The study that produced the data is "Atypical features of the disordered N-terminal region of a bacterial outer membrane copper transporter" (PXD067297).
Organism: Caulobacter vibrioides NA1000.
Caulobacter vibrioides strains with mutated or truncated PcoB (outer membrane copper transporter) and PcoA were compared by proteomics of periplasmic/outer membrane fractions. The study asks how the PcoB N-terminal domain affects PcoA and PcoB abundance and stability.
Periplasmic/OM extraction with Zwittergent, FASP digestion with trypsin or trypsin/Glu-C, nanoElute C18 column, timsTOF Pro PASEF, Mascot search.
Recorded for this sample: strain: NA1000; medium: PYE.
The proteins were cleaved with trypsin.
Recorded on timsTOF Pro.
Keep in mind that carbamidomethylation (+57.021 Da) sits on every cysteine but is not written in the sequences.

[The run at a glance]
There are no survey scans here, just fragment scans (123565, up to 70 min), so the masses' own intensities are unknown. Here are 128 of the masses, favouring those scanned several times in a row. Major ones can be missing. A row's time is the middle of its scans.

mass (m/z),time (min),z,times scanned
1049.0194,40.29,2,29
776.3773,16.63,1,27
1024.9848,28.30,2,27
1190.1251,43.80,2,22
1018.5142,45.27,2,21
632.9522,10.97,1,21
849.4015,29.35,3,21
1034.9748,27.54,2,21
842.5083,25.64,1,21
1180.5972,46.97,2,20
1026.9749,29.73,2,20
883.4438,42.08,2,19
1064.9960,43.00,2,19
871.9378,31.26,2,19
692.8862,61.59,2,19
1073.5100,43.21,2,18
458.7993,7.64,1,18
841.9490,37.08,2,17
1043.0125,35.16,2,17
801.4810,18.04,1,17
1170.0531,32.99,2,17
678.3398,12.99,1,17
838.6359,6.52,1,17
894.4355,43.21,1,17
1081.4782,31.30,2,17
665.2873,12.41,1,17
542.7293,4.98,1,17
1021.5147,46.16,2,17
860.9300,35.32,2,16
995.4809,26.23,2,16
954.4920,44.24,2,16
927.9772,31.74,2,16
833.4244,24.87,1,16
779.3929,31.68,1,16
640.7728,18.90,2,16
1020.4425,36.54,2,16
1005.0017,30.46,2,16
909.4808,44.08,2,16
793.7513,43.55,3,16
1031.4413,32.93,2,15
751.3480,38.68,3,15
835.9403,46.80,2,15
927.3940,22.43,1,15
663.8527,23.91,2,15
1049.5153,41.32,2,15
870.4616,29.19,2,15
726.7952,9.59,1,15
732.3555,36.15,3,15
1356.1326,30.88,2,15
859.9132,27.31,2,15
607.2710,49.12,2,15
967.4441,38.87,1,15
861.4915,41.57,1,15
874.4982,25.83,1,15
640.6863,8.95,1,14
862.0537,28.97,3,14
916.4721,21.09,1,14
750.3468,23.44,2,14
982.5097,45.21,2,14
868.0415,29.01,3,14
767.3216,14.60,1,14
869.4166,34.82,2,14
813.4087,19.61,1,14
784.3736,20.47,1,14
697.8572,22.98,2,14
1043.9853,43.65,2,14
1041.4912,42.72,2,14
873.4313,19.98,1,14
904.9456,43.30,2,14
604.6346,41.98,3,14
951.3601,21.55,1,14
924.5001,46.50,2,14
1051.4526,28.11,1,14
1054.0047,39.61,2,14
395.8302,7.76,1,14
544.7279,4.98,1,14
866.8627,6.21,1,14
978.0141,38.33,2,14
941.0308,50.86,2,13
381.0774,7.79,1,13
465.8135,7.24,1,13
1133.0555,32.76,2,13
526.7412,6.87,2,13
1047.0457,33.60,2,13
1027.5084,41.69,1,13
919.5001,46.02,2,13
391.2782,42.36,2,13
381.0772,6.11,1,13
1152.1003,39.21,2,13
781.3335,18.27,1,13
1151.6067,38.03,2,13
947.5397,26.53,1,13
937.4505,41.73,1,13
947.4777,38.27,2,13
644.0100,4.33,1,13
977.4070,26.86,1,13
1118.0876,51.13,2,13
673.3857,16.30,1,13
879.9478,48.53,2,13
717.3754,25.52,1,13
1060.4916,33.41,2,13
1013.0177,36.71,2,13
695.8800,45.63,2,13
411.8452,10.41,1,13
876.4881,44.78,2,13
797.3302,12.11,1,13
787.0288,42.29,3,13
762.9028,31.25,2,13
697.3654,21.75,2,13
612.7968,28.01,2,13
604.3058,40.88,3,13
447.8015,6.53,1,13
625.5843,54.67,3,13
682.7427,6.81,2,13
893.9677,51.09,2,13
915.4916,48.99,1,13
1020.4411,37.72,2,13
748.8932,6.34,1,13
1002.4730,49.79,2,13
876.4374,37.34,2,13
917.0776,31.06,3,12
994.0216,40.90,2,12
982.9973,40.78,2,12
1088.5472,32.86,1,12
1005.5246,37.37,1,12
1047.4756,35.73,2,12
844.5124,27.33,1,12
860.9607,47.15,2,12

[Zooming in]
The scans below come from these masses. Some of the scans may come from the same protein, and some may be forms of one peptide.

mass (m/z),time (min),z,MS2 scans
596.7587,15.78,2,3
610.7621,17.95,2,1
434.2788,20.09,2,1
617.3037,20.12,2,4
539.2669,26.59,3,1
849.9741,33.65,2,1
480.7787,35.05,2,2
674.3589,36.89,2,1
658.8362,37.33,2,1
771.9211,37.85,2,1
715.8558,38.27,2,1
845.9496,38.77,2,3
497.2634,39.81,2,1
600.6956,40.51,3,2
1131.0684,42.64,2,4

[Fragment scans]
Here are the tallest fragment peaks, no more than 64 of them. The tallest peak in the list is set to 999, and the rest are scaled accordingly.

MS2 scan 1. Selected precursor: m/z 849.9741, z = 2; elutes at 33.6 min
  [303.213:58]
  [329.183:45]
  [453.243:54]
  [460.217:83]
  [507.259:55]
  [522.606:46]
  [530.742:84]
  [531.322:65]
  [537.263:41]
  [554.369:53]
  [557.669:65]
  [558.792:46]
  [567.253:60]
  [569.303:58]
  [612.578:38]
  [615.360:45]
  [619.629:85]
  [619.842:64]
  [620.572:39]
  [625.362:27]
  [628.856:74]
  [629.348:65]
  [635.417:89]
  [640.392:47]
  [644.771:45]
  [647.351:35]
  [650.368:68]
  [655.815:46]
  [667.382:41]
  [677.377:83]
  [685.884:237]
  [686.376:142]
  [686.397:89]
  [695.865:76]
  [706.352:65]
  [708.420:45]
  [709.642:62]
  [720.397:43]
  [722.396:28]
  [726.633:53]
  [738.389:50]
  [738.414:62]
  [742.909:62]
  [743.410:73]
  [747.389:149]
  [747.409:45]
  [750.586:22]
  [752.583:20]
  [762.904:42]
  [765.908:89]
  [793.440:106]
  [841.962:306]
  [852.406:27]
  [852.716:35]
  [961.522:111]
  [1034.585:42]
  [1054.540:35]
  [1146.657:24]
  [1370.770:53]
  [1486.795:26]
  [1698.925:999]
Assigned peaks: 303.213 (y2) | 329.183 (b3) | 453.243 (internal NPQL) | 531.322 (y4) | 537.263 (b5-17) | 628.856 (y11-17(2+)) | 667.382 (b6) | 677.377 (y12-17(2+)) | 685.884 (y12(2+)) | 720.397 (b7-18) | 738.414 (b7) | 742.909 (y13(2+)) | 743.410 (y13(2+) 13C) | 747.409 (y6) | 762.904 (b14(2+)) | 793.440 (y14(2+)) | 961.522 (y8) | 1370.770 (y12)
Ranked matches:
1) ITNPQLATITDLDKR - very strong
Protein: NADH-quinone oxidoreductase chain M (nuoM, A0A0H3C7Z6)

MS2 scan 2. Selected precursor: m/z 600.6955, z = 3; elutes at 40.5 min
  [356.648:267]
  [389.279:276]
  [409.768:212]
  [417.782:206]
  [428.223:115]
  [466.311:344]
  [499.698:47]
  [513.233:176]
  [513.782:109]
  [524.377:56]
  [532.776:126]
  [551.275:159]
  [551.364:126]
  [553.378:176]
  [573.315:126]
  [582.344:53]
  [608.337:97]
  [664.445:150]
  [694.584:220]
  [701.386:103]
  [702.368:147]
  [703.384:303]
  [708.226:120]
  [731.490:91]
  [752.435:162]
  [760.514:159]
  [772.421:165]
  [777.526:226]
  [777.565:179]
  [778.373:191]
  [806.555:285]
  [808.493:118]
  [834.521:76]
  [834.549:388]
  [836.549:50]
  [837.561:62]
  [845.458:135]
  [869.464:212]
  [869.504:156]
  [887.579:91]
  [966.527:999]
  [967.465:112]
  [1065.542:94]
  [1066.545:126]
Assigned peaks: 417.782 (b8(2+)) | 466.311 (b9(2+)) | 551.364 (b5) | 573.315 (y5) | 664.445 (b6) | 701.386 (y7) | 760.514 (b7-17) | 772.421 (y8) | 777.526 (b7) | 806.555 (a8) | 808.493 (y16(2+)) | 834.549 (b8) | 869.464 (y9) | 966.527 (y10)
Ranked matches:
1) IALRPILGPPAGAPTIDK - very strong
Protein: Iron-regulated membrane protein (CCNA_01860, A0A0H3C8Z2)

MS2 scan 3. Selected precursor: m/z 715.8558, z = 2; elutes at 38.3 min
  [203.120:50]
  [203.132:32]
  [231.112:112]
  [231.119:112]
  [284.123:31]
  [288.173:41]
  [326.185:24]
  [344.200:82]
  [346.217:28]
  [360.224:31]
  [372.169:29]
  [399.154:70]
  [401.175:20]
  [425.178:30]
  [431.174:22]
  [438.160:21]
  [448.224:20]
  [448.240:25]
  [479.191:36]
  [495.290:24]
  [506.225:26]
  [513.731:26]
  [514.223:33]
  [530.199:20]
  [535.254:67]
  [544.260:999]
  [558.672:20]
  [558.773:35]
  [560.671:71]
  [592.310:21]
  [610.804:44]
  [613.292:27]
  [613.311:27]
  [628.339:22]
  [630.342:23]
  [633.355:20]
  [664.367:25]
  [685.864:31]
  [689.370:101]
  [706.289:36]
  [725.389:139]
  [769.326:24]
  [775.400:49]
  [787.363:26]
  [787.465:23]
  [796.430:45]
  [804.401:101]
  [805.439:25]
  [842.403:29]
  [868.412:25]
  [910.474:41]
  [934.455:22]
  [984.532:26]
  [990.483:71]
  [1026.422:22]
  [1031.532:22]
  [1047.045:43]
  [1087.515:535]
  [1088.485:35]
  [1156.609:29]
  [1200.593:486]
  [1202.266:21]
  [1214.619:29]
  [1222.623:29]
Assigned peaks: 203.120 (a2) | 231.119 (b2) | 284.123 (internal PGE) | 326.185 (b3-18) | 344.200 (b3) | 448.240 (y3) | 535.254 (y10-18(2+)) | 544.260 (y10(2+)) | 689.370 (y6) | 787.363 (y7-17) | 804.401 (y7) | 990.483 (y9) | 1087.515 (y10) | 1200.593 (y11)
Ranked matches:
1) VMLPGEDGLAICR - very strong
Protein: Regulatory protein VirG (CCNA_01240, A0A0H3C6V8)

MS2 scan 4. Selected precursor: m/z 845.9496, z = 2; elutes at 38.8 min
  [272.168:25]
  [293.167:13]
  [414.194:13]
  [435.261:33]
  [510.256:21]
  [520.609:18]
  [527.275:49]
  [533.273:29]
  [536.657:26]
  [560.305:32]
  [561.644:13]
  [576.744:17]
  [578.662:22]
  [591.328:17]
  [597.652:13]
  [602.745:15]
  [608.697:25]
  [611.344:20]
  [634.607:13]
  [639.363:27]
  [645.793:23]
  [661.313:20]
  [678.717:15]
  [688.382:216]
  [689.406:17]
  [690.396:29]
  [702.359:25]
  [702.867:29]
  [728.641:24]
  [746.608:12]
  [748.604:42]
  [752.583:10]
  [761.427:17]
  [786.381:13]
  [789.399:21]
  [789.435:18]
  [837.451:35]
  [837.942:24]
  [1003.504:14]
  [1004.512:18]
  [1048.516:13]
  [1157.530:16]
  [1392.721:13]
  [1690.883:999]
Assigned peaks: 272.168 (y2) | 414.194 (b4) | 510.256 (b5-17) | 527.275 (b5) | 533.273 (y8(2+)) | 639.363 (y10(2+)) | 688.382 (y5) | 786.381 (y6-17) | 789.399 (b7) | 1003.504 (b9) | 1048.516 (y8-17) | 1392.721 (y11) | 1690.883 (prec)
Ranked matches:
1) NALDIVYVDYPRPR - very strong
Protein: DUF3088 domain-containing protein (CCNA_00344, A0A0H3C5N4)

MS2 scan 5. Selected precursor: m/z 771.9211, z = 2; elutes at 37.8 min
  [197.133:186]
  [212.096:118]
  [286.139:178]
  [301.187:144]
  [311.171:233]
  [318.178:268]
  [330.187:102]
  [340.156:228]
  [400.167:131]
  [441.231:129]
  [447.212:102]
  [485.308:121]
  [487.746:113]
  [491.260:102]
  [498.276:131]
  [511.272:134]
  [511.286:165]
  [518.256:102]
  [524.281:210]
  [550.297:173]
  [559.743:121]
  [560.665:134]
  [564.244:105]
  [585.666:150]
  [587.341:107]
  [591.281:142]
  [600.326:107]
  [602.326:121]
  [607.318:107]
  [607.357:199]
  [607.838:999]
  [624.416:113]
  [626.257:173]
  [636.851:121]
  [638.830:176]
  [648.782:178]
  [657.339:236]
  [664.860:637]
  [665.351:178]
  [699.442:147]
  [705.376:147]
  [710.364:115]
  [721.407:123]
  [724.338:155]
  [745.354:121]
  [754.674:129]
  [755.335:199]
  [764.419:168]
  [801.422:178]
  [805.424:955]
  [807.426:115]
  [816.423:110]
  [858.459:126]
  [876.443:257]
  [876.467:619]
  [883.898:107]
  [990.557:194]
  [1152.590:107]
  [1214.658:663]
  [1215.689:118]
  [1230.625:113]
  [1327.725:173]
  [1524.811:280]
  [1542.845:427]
Compared with scan 1, the neutral mass is about 156.11 Da lighter. Shifted by that mass, divided by the ion's charge: that scan's y8 to 805.424 (y7 here), y12 to 1214.658 (y11 here), y12(2+) to 607.838 (y11(2+) here), y13(2+) to 664.860 (y12(2+) here).
Assigned peaks: 301.187 (a3) | 311.171 (b3-18) | 511.286 (internal PQLAT) | 550.297 (y10-18(2+)) | 607.838 (y11(2+)) | 664.860 (y12(2+)) | 805.424 (y7) | 858.459 (y8-18) | 876.467 (y8) | 1214.658 (y11) | 1542.845 (prec)
Ranked matches:
1) ITNPQLATITDLDK - moderate
Protein: NADH-quinone oxidoreductase chain M (nuoM, A0A0H3C7Z6), if the peptide is right

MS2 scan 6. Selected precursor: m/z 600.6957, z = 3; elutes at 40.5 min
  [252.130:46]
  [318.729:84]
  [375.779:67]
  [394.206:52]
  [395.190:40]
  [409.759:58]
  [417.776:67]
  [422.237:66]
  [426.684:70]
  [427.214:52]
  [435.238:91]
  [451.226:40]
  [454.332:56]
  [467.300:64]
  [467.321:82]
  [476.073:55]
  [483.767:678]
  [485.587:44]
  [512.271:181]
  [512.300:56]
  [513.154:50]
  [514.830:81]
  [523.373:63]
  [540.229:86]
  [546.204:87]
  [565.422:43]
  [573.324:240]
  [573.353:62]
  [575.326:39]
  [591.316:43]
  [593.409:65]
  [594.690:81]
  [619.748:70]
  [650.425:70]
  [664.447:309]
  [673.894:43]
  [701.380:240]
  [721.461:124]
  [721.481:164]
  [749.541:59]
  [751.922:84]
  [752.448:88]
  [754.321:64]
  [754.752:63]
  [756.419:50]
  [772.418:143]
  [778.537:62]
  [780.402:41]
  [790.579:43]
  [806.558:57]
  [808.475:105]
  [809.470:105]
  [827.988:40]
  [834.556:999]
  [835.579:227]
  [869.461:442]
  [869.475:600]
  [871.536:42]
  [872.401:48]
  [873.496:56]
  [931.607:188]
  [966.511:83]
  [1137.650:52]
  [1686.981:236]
The same precursor as scan 2 and at about the same time. Recurring here: that scan's b8, b8(2+), y5, y7, y8, y9, y10 and y16(2+).
Assigned peaks: 394.206 (internal PPAGA) | 417.776 (b8(2+)) | 427.214 (internal PTID) | 435.238 (y9(2+)) | 483.767 (y10(2+)) | 512.271 (y11(2+)) | 514.830 (b10(2+)) | 573.324 (y5) | 594.690 (prec-18(3+)) | 664.447 (b6) | 673.894 (y14(2+)) | 701.380 (y7) | 772.418 (y8) | 806.558 (a8) | 808.475 (y16(2+)) | 834.556 (b8) | 869.475 (y9) | 931.607 (b9) | 966.511 (y10) | 1686.981 (y17)
Ranked matches:
1) IALRPILGPPAGAPTIDK - very strong
Protein: Iron-regulated membrane protein (CCNA_01860, A0A0H3C8Z2)

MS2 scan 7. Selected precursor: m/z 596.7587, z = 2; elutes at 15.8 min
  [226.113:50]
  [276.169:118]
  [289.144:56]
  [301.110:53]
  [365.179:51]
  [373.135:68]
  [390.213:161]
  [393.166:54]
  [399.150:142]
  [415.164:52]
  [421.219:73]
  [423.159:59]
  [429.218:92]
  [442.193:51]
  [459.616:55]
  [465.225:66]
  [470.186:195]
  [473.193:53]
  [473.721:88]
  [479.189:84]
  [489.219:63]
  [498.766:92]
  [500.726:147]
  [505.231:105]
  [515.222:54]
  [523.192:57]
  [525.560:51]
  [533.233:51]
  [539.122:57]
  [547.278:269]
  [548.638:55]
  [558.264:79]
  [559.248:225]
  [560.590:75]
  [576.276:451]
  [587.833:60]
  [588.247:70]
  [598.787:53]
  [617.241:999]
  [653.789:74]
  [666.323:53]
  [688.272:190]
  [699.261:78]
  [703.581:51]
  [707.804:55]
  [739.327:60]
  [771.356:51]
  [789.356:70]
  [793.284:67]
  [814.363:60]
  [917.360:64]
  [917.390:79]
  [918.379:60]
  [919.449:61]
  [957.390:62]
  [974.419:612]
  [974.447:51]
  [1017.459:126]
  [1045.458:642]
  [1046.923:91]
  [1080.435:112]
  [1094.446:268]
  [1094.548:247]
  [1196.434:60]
Assigned peaks: 276.169 (b2) | 373.135 (internal DEGA) | 390.213 (b3) | 399.150 (internal DAPD) | 470.186 (internal PDEGA) | 505.231 (b4) | 558.264 (b5-18) | 559.248 (b5-17) | 576.276 (b5) | 588.247 (prec-17(2+)) | 617.241 (y6) | 688.272 (y7) | 917.360 (y9) | 917.390 (b8) | 957.390 (b9-17) | 974.419 (b9) | 1017.459 (a10) | 1045.458 (b10)
Ranked matches:
1) FKNDAPDEGAE - very strong
Protein: Helix-turn-helix DNA-binding protein RodZ (rodZ, A0A0H3C4V7)

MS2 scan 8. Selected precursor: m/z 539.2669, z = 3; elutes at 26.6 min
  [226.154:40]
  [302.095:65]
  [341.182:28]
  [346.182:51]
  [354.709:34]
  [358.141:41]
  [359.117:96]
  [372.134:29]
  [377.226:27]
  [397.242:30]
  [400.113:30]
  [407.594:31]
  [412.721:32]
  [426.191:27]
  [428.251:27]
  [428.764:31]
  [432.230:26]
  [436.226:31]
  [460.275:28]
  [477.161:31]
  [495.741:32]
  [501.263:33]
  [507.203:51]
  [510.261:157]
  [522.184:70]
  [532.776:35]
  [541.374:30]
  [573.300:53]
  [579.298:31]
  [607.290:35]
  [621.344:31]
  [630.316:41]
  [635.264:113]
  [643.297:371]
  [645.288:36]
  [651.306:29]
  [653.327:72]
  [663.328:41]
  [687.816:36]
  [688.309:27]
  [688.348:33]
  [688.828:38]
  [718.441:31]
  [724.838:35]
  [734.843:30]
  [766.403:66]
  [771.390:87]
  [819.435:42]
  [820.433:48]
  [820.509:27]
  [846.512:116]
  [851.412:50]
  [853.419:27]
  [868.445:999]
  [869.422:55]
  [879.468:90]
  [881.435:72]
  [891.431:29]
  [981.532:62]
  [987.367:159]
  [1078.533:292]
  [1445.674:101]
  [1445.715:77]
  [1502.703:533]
Assigned peaks: 226.154 (internal PK) | 359.117 (internal GADD) | 372.134 (internal PCN) | 607.290 (b11-17(2+)) | 630.316 (y10(2+)) | 635.264 (b6) | 643.297 (y5) | 687.816 (y11(2+)) | 771.390 (y6) | 851.412 (y7-17) | 868.445 (y7) | 981.532 (y8) | 1445.674 (y12) | 1502.703 (y13)
Ranked matches:
1) LGADDYLPKPCNPR - very strong
Protein: Regulatory protein VirG (CCNA_01240, A0A0H3C6V8)

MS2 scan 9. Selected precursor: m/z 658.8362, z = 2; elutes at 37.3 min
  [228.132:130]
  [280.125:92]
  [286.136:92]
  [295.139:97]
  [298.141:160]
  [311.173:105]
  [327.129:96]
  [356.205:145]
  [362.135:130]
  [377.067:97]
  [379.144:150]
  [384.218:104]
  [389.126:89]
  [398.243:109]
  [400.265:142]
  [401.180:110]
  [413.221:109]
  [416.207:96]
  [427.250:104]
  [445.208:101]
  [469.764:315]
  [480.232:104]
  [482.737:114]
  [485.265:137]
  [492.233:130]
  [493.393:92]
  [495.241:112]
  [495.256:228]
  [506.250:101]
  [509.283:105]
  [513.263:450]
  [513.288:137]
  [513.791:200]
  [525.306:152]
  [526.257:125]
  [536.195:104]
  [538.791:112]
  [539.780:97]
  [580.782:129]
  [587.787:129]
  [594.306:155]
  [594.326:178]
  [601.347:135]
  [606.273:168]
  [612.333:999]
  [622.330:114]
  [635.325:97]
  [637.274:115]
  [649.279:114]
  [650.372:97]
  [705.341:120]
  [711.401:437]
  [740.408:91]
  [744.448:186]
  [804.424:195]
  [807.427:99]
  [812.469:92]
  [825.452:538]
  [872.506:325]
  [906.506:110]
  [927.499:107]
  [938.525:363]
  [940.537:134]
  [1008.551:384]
Assigned peaks: 228.132 (internal NL) | 295.139 (b3-18) | 379.144 (y4) | 492.233 (y5) | 495.256 (b5-18) | 513.263 (b5) | 525.306 (internal PQSIV) | 594.326 (b6-18) | 606.273 (y6) | 612.333 (b6) | 705.341 (y7) | 711.401 (b7) | 804.424 (y8) | 807.427 (b8-18) | 825.452 (b8) | 938.525 (b9) | 1008.551 (b10-17)
Ranked matches:
1) SPQSIVVNLSSGE - strong
Protein: Regulatory protein VirG (CCNA_01240, A0A0H3C6V8)

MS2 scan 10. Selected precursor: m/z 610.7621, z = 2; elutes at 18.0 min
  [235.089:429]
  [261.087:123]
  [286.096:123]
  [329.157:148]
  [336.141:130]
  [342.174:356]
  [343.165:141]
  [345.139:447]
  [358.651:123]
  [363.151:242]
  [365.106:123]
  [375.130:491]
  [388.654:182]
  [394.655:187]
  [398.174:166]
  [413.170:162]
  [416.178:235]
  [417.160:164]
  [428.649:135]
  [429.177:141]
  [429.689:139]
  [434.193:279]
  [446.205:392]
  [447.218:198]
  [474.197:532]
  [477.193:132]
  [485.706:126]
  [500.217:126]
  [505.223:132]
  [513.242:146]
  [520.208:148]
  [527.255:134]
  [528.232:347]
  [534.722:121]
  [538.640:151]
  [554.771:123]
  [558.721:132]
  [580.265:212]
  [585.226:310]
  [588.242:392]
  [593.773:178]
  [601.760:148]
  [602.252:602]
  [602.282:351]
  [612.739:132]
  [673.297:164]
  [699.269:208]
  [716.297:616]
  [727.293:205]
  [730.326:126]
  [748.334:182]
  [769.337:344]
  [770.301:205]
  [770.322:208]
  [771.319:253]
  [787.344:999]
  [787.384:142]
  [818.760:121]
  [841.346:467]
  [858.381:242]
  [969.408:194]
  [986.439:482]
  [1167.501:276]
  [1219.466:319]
Assigned peaks: 235.089 (y2) | 261.087 (b2) | 342.174 (internal NVQ) | 345.139 (y3-18) | 363.151 (y3) | 375.130 (b3) | 416.178 (y4-18) | 417.160 (y4-17) | 434.193 (y4) | 446.205 (a4) | 474.197 (b4) | 505.223 (y5) | 585.226 (b5-17) | 601.760 (prec-18(2+)) | 602.252 (b5) | 699.269 (b6-17) | 716.297 (b6) | 769.337 (b7-18) | 770.322 (b7-17) | 787.344 (b7) | 841.346 (b8-17) | 858.381 (b8) | 969.408 (b9-17) | 986.439 (b9)
Ranked matches:
1) MENVQNAAQSE - very strong
Protein: Regulatory protein VirG (CCNA_01240, A0A0H3C6V8)

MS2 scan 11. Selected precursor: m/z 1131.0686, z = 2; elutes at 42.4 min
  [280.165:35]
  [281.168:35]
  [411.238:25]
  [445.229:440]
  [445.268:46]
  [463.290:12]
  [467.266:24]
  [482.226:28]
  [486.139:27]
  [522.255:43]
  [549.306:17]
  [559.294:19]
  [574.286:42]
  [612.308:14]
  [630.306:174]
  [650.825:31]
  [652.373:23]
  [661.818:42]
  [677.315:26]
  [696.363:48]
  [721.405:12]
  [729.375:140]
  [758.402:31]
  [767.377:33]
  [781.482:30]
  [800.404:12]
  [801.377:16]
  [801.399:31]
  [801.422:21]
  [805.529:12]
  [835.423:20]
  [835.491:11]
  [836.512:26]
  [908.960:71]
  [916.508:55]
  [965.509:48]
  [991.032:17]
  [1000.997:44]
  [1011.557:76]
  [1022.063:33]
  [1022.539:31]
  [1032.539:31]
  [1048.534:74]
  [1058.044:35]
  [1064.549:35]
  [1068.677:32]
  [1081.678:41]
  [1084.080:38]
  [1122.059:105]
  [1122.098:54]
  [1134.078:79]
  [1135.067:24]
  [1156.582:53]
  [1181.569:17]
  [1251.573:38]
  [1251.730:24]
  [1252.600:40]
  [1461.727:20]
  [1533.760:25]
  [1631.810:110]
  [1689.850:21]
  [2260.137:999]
Assigned peaks: 445.229 (y4) | 612.308 (y6-18) | 630.306 (y6) | 729.375 (y7) | 800.404 (y8) | 835.423 (b8) | 908.960 (b18(2+)) | 1000.997 (b20(2+)) | 1048.534 (b21-18(2+)) | 1064.549 (y11-17) | 1122.059 (prec-18(2+)) | 1251.573 (b12) | 1461.727 (b14) | 1631.810 (b16)
Ranked matches:
1) LHLVADADTDEAPIAVGQPSLE - strong
Protein: Helix-turn-helix DNA-binding protein RodZ (rodZ, A0A0H3C4V7)

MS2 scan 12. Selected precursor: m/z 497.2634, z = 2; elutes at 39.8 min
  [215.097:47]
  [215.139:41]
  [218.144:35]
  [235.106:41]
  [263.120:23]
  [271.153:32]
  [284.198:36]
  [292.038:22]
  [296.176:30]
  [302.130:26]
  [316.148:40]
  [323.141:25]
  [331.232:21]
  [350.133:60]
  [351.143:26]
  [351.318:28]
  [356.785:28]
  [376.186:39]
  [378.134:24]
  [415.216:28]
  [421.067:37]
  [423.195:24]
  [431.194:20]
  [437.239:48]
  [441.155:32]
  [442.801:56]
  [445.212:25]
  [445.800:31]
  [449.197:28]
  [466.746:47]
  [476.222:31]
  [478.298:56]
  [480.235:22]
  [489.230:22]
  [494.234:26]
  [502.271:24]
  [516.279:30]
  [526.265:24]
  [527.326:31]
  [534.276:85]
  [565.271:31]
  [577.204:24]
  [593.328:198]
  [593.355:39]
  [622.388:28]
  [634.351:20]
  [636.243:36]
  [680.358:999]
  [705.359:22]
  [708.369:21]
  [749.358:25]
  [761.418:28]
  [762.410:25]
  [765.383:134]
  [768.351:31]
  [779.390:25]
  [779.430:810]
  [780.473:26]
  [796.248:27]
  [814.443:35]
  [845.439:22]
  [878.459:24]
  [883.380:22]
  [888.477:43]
Assigned peaks: 215.097 (b2) | 302.130 (internal VSD) | 331.232 (y3) | 350.133 (internal SDF) | 376.186 (internal DFL) | 449.197 (internal VSDF) | 478.298 (y4) | 593.328 (y5) | 680.358 (y6) | 761.418 (y7-18) | 762.410 (y7-17) | 779.430 (y7)
Ranked matches:
1) DVVSDFLAK - very strong
Protein: Regulatory protein VirG (CCNA_01240, A0A0H3C6V8)

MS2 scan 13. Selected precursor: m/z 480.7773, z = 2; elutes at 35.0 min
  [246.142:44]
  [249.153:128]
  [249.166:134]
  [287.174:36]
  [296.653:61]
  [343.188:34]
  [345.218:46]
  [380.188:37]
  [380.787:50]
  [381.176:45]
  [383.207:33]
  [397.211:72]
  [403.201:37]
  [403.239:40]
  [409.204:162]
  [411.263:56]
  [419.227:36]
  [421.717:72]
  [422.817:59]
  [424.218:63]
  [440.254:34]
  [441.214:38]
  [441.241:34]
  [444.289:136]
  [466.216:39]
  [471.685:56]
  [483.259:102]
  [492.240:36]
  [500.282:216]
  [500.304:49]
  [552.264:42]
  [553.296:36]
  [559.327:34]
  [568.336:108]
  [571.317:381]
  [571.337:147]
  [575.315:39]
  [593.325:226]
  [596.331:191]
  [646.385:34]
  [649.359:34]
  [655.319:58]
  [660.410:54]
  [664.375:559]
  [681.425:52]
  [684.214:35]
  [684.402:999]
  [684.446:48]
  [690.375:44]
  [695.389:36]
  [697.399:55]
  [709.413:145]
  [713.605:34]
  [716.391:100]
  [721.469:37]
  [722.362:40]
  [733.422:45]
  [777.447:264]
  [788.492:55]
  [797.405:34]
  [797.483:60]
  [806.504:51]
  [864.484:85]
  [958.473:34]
Assigned peaks: 397.211 (internal APLD) | 483.259 (y4-17) | 500.282 (y4) | 571.317 (y5) | 684.402 (y6) | 797.483 (y7)
Ranked matches:
1) YILAPLDR - strong
Protein: Formamidopyrimidine-DNA glycosylase (mutM, B8GVY4)

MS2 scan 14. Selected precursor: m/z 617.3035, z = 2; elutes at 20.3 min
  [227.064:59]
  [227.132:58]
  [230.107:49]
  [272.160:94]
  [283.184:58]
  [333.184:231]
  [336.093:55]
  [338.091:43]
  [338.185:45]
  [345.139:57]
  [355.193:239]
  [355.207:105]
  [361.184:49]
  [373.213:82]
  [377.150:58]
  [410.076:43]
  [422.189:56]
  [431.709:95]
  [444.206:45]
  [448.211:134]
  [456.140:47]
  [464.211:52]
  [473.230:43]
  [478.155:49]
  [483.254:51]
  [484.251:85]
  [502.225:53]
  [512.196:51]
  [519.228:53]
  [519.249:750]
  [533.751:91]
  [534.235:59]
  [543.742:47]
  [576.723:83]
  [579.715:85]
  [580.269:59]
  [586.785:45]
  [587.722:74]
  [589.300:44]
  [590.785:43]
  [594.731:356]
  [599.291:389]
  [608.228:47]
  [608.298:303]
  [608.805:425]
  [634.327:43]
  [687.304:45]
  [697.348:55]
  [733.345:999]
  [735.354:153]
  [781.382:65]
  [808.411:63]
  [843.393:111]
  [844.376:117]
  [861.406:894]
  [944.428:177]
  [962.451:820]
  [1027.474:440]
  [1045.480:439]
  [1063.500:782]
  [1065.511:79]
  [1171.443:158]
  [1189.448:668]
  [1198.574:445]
Assigned peaks: 272.160 (b3) | 333.184 (y3) | 345.139 (internal TQD) | 355.193 (b4-18) | 373.213 (b4) | 444.206 (internal TQDV) | 448.211 (y4) | 483.254 (b5-18) | 502.225 (y5-17) | 519.249 (y5) | 608.298 (prec-18(2+)) | 608.805 (prec-18(2+) 13C) | 697.348 (b7-18) | 733.345 (y7) | 843.393 (y8-18) | 844.376 (y8-17) | 861.406 (y8) | 944.428 (y9-18) | 962.451 (y9) | 1045.480 (y10-18) | 1063.500 (y10)
Ranked matches:
1) GLTTQDVADGTR - very strong
Protein: Helix-turn-helix DNA-binding protein RodZ (rodZ, A0A0H3C4V7)

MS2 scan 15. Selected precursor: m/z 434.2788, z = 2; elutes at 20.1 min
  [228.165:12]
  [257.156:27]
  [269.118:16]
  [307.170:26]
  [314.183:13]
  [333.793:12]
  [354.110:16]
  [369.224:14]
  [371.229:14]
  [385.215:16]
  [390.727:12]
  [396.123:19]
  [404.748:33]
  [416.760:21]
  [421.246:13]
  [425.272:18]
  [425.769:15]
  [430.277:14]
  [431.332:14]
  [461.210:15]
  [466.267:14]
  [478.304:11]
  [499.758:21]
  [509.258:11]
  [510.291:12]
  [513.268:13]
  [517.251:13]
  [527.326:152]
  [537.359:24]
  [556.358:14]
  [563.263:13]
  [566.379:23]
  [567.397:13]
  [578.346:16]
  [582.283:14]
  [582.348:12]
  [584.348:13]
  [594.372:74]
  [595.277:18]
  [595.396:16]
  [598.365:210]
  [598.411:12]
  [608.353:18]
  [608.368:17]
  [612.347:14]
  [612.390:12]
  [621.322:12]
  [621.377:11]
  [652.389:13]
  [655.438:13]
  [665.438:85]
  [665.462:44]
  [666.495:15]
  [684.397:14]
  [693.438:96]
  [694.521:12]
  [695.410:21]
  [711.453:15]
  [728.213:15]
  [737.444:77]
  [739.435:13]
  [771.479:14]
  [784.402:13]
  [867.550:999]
Assigned peaks: 314.183 (y3-17) | 369.224 (y7-17(2+)) | 425.272 (prec-18(2+)) | 425.769 (prec-17(2+)) | 430.277 (y4) | 527.326 (y5) | 566.379 (a6) | 594.372 (b6) | 598.365 (y6) | 693.438 (b7) | 737.444 (y7-17) | 867.550 (prec)
Ranked matches:
1) LRAPVGVR - very strong
Protein: Helix-turn-helix DNA-binding protein RodZ (rodZ, A0A0H3C4V7)

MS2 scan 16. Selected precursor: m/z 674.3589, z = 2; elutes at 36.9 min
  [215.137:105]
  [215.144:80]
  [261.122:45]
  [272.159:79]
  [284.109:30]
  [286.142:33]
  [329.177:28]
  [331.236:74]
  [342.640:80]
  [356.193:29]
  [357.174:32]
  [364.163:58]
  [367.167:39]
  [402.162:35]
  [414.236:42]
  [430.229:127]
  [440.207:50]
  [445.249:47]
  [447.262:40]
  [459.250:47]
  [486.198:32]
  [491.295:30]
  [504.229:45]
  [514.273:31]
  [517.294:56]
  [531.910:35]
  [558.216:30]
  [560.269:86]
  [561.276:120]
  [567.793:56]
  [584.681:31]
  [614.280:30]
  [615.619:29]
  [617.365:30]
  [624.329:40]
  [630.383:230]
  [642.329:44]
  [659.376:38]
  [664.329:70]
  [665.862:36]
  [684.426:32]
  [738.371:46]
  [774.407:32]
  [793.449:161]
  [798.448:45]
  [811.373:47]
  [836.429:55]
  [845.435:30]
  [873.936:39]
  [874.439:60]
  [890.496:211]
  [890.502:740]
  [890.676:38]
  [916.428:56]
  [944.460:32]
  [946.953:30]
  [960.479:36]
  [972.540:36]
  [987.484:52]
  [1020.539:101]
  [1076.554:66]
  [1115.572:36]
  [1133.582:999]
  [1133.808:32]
Assigned peaks: 215.137 (b2) | 261.122 (internal PY) | 272.159 (b3) | 329.177 (b4) | 331.236 (y3) | 357.174 (internal IGGE) | 440.207 (b5-18) | 517.294 (y5) | 560.269 (internal PYIAD) | 630.383 (y6) | 793.449 (y7) | 890.496 (y8) | 1076.554 (y10) | 1115.572 (y11-18) | 1133.582 (y11)
Ranked matches:
1) TIGGEPYIADLAK - very strong
Protein: DNA translocase FtsK (ftsK, Q9A262)

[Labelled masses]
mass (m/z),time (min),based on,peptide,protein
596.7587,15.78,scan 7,FKNDAPDEGAE,rodZ
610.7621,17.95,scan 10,MENVQNAAQSE,Regulatory protein VirG (A0A0H3C6V8)
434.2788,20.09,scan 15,LRAPVGVR,rodZ
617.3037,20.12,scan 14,GLTTQDVADGTR,rodZ
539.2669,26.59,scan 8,LGADDYLPKPCNPR,Regulatory protein VirG (A0A0H3C6V8)
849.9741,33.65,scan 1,ITNPQLATITDLDKR,nuoM
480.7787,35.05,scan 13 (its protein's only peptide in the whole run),YILAPLDR,mutM (rests on one peptide)
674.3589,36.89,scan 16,TIGGEPYIADLAK,ftsK
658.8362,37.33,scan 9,SPQSIVVNLSSGE,Regulatory protein VirG (A0A0H3C6V8)
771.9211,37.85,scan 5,ITNPQLATITDLDK (uncertain),"nuoM, if the peptide is right"
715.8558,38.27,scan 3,VMLPGEDGLAICR,Regulatory protein VirG (A0A0H3C6V8)
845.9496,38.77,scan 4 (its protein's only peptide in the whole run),NALDIVYVDYPRPR,DUF3088 domain-containing protein (A0A0H3C5N4) (rests on one peptide)
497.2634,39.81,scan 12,DVVSDFLAK,Regulatory protein VirG (A0A0H3C6V8)
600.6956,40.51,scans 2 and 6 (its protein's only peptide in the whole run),IALRPILGPPAGAPTIDK,Iron-regulated membrane protein (A0A0H3C8Z2) (rests on one peptide)
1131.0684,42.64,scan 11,LHLVADADTDEAPIAVGQPSLE,rodZ

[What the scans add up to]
- Scans 3, 8, 9, 10 and 12: 5 peptides of Regulatory protein VirG (CCNA_01240, A0A0H3C6V8). These scans cover residues 1-11, 33-41, 71-83, 112-125 and 168-180 of its 254 residues.
- Scans 7, 11, 14 and 15: 4 peptides of Helix-turn-helix DNA-binding protein RodZ (rodZ, A0A0H3C4V7). These scans cover residues 11-32, 49-60 and 105-123 of its 354 residues.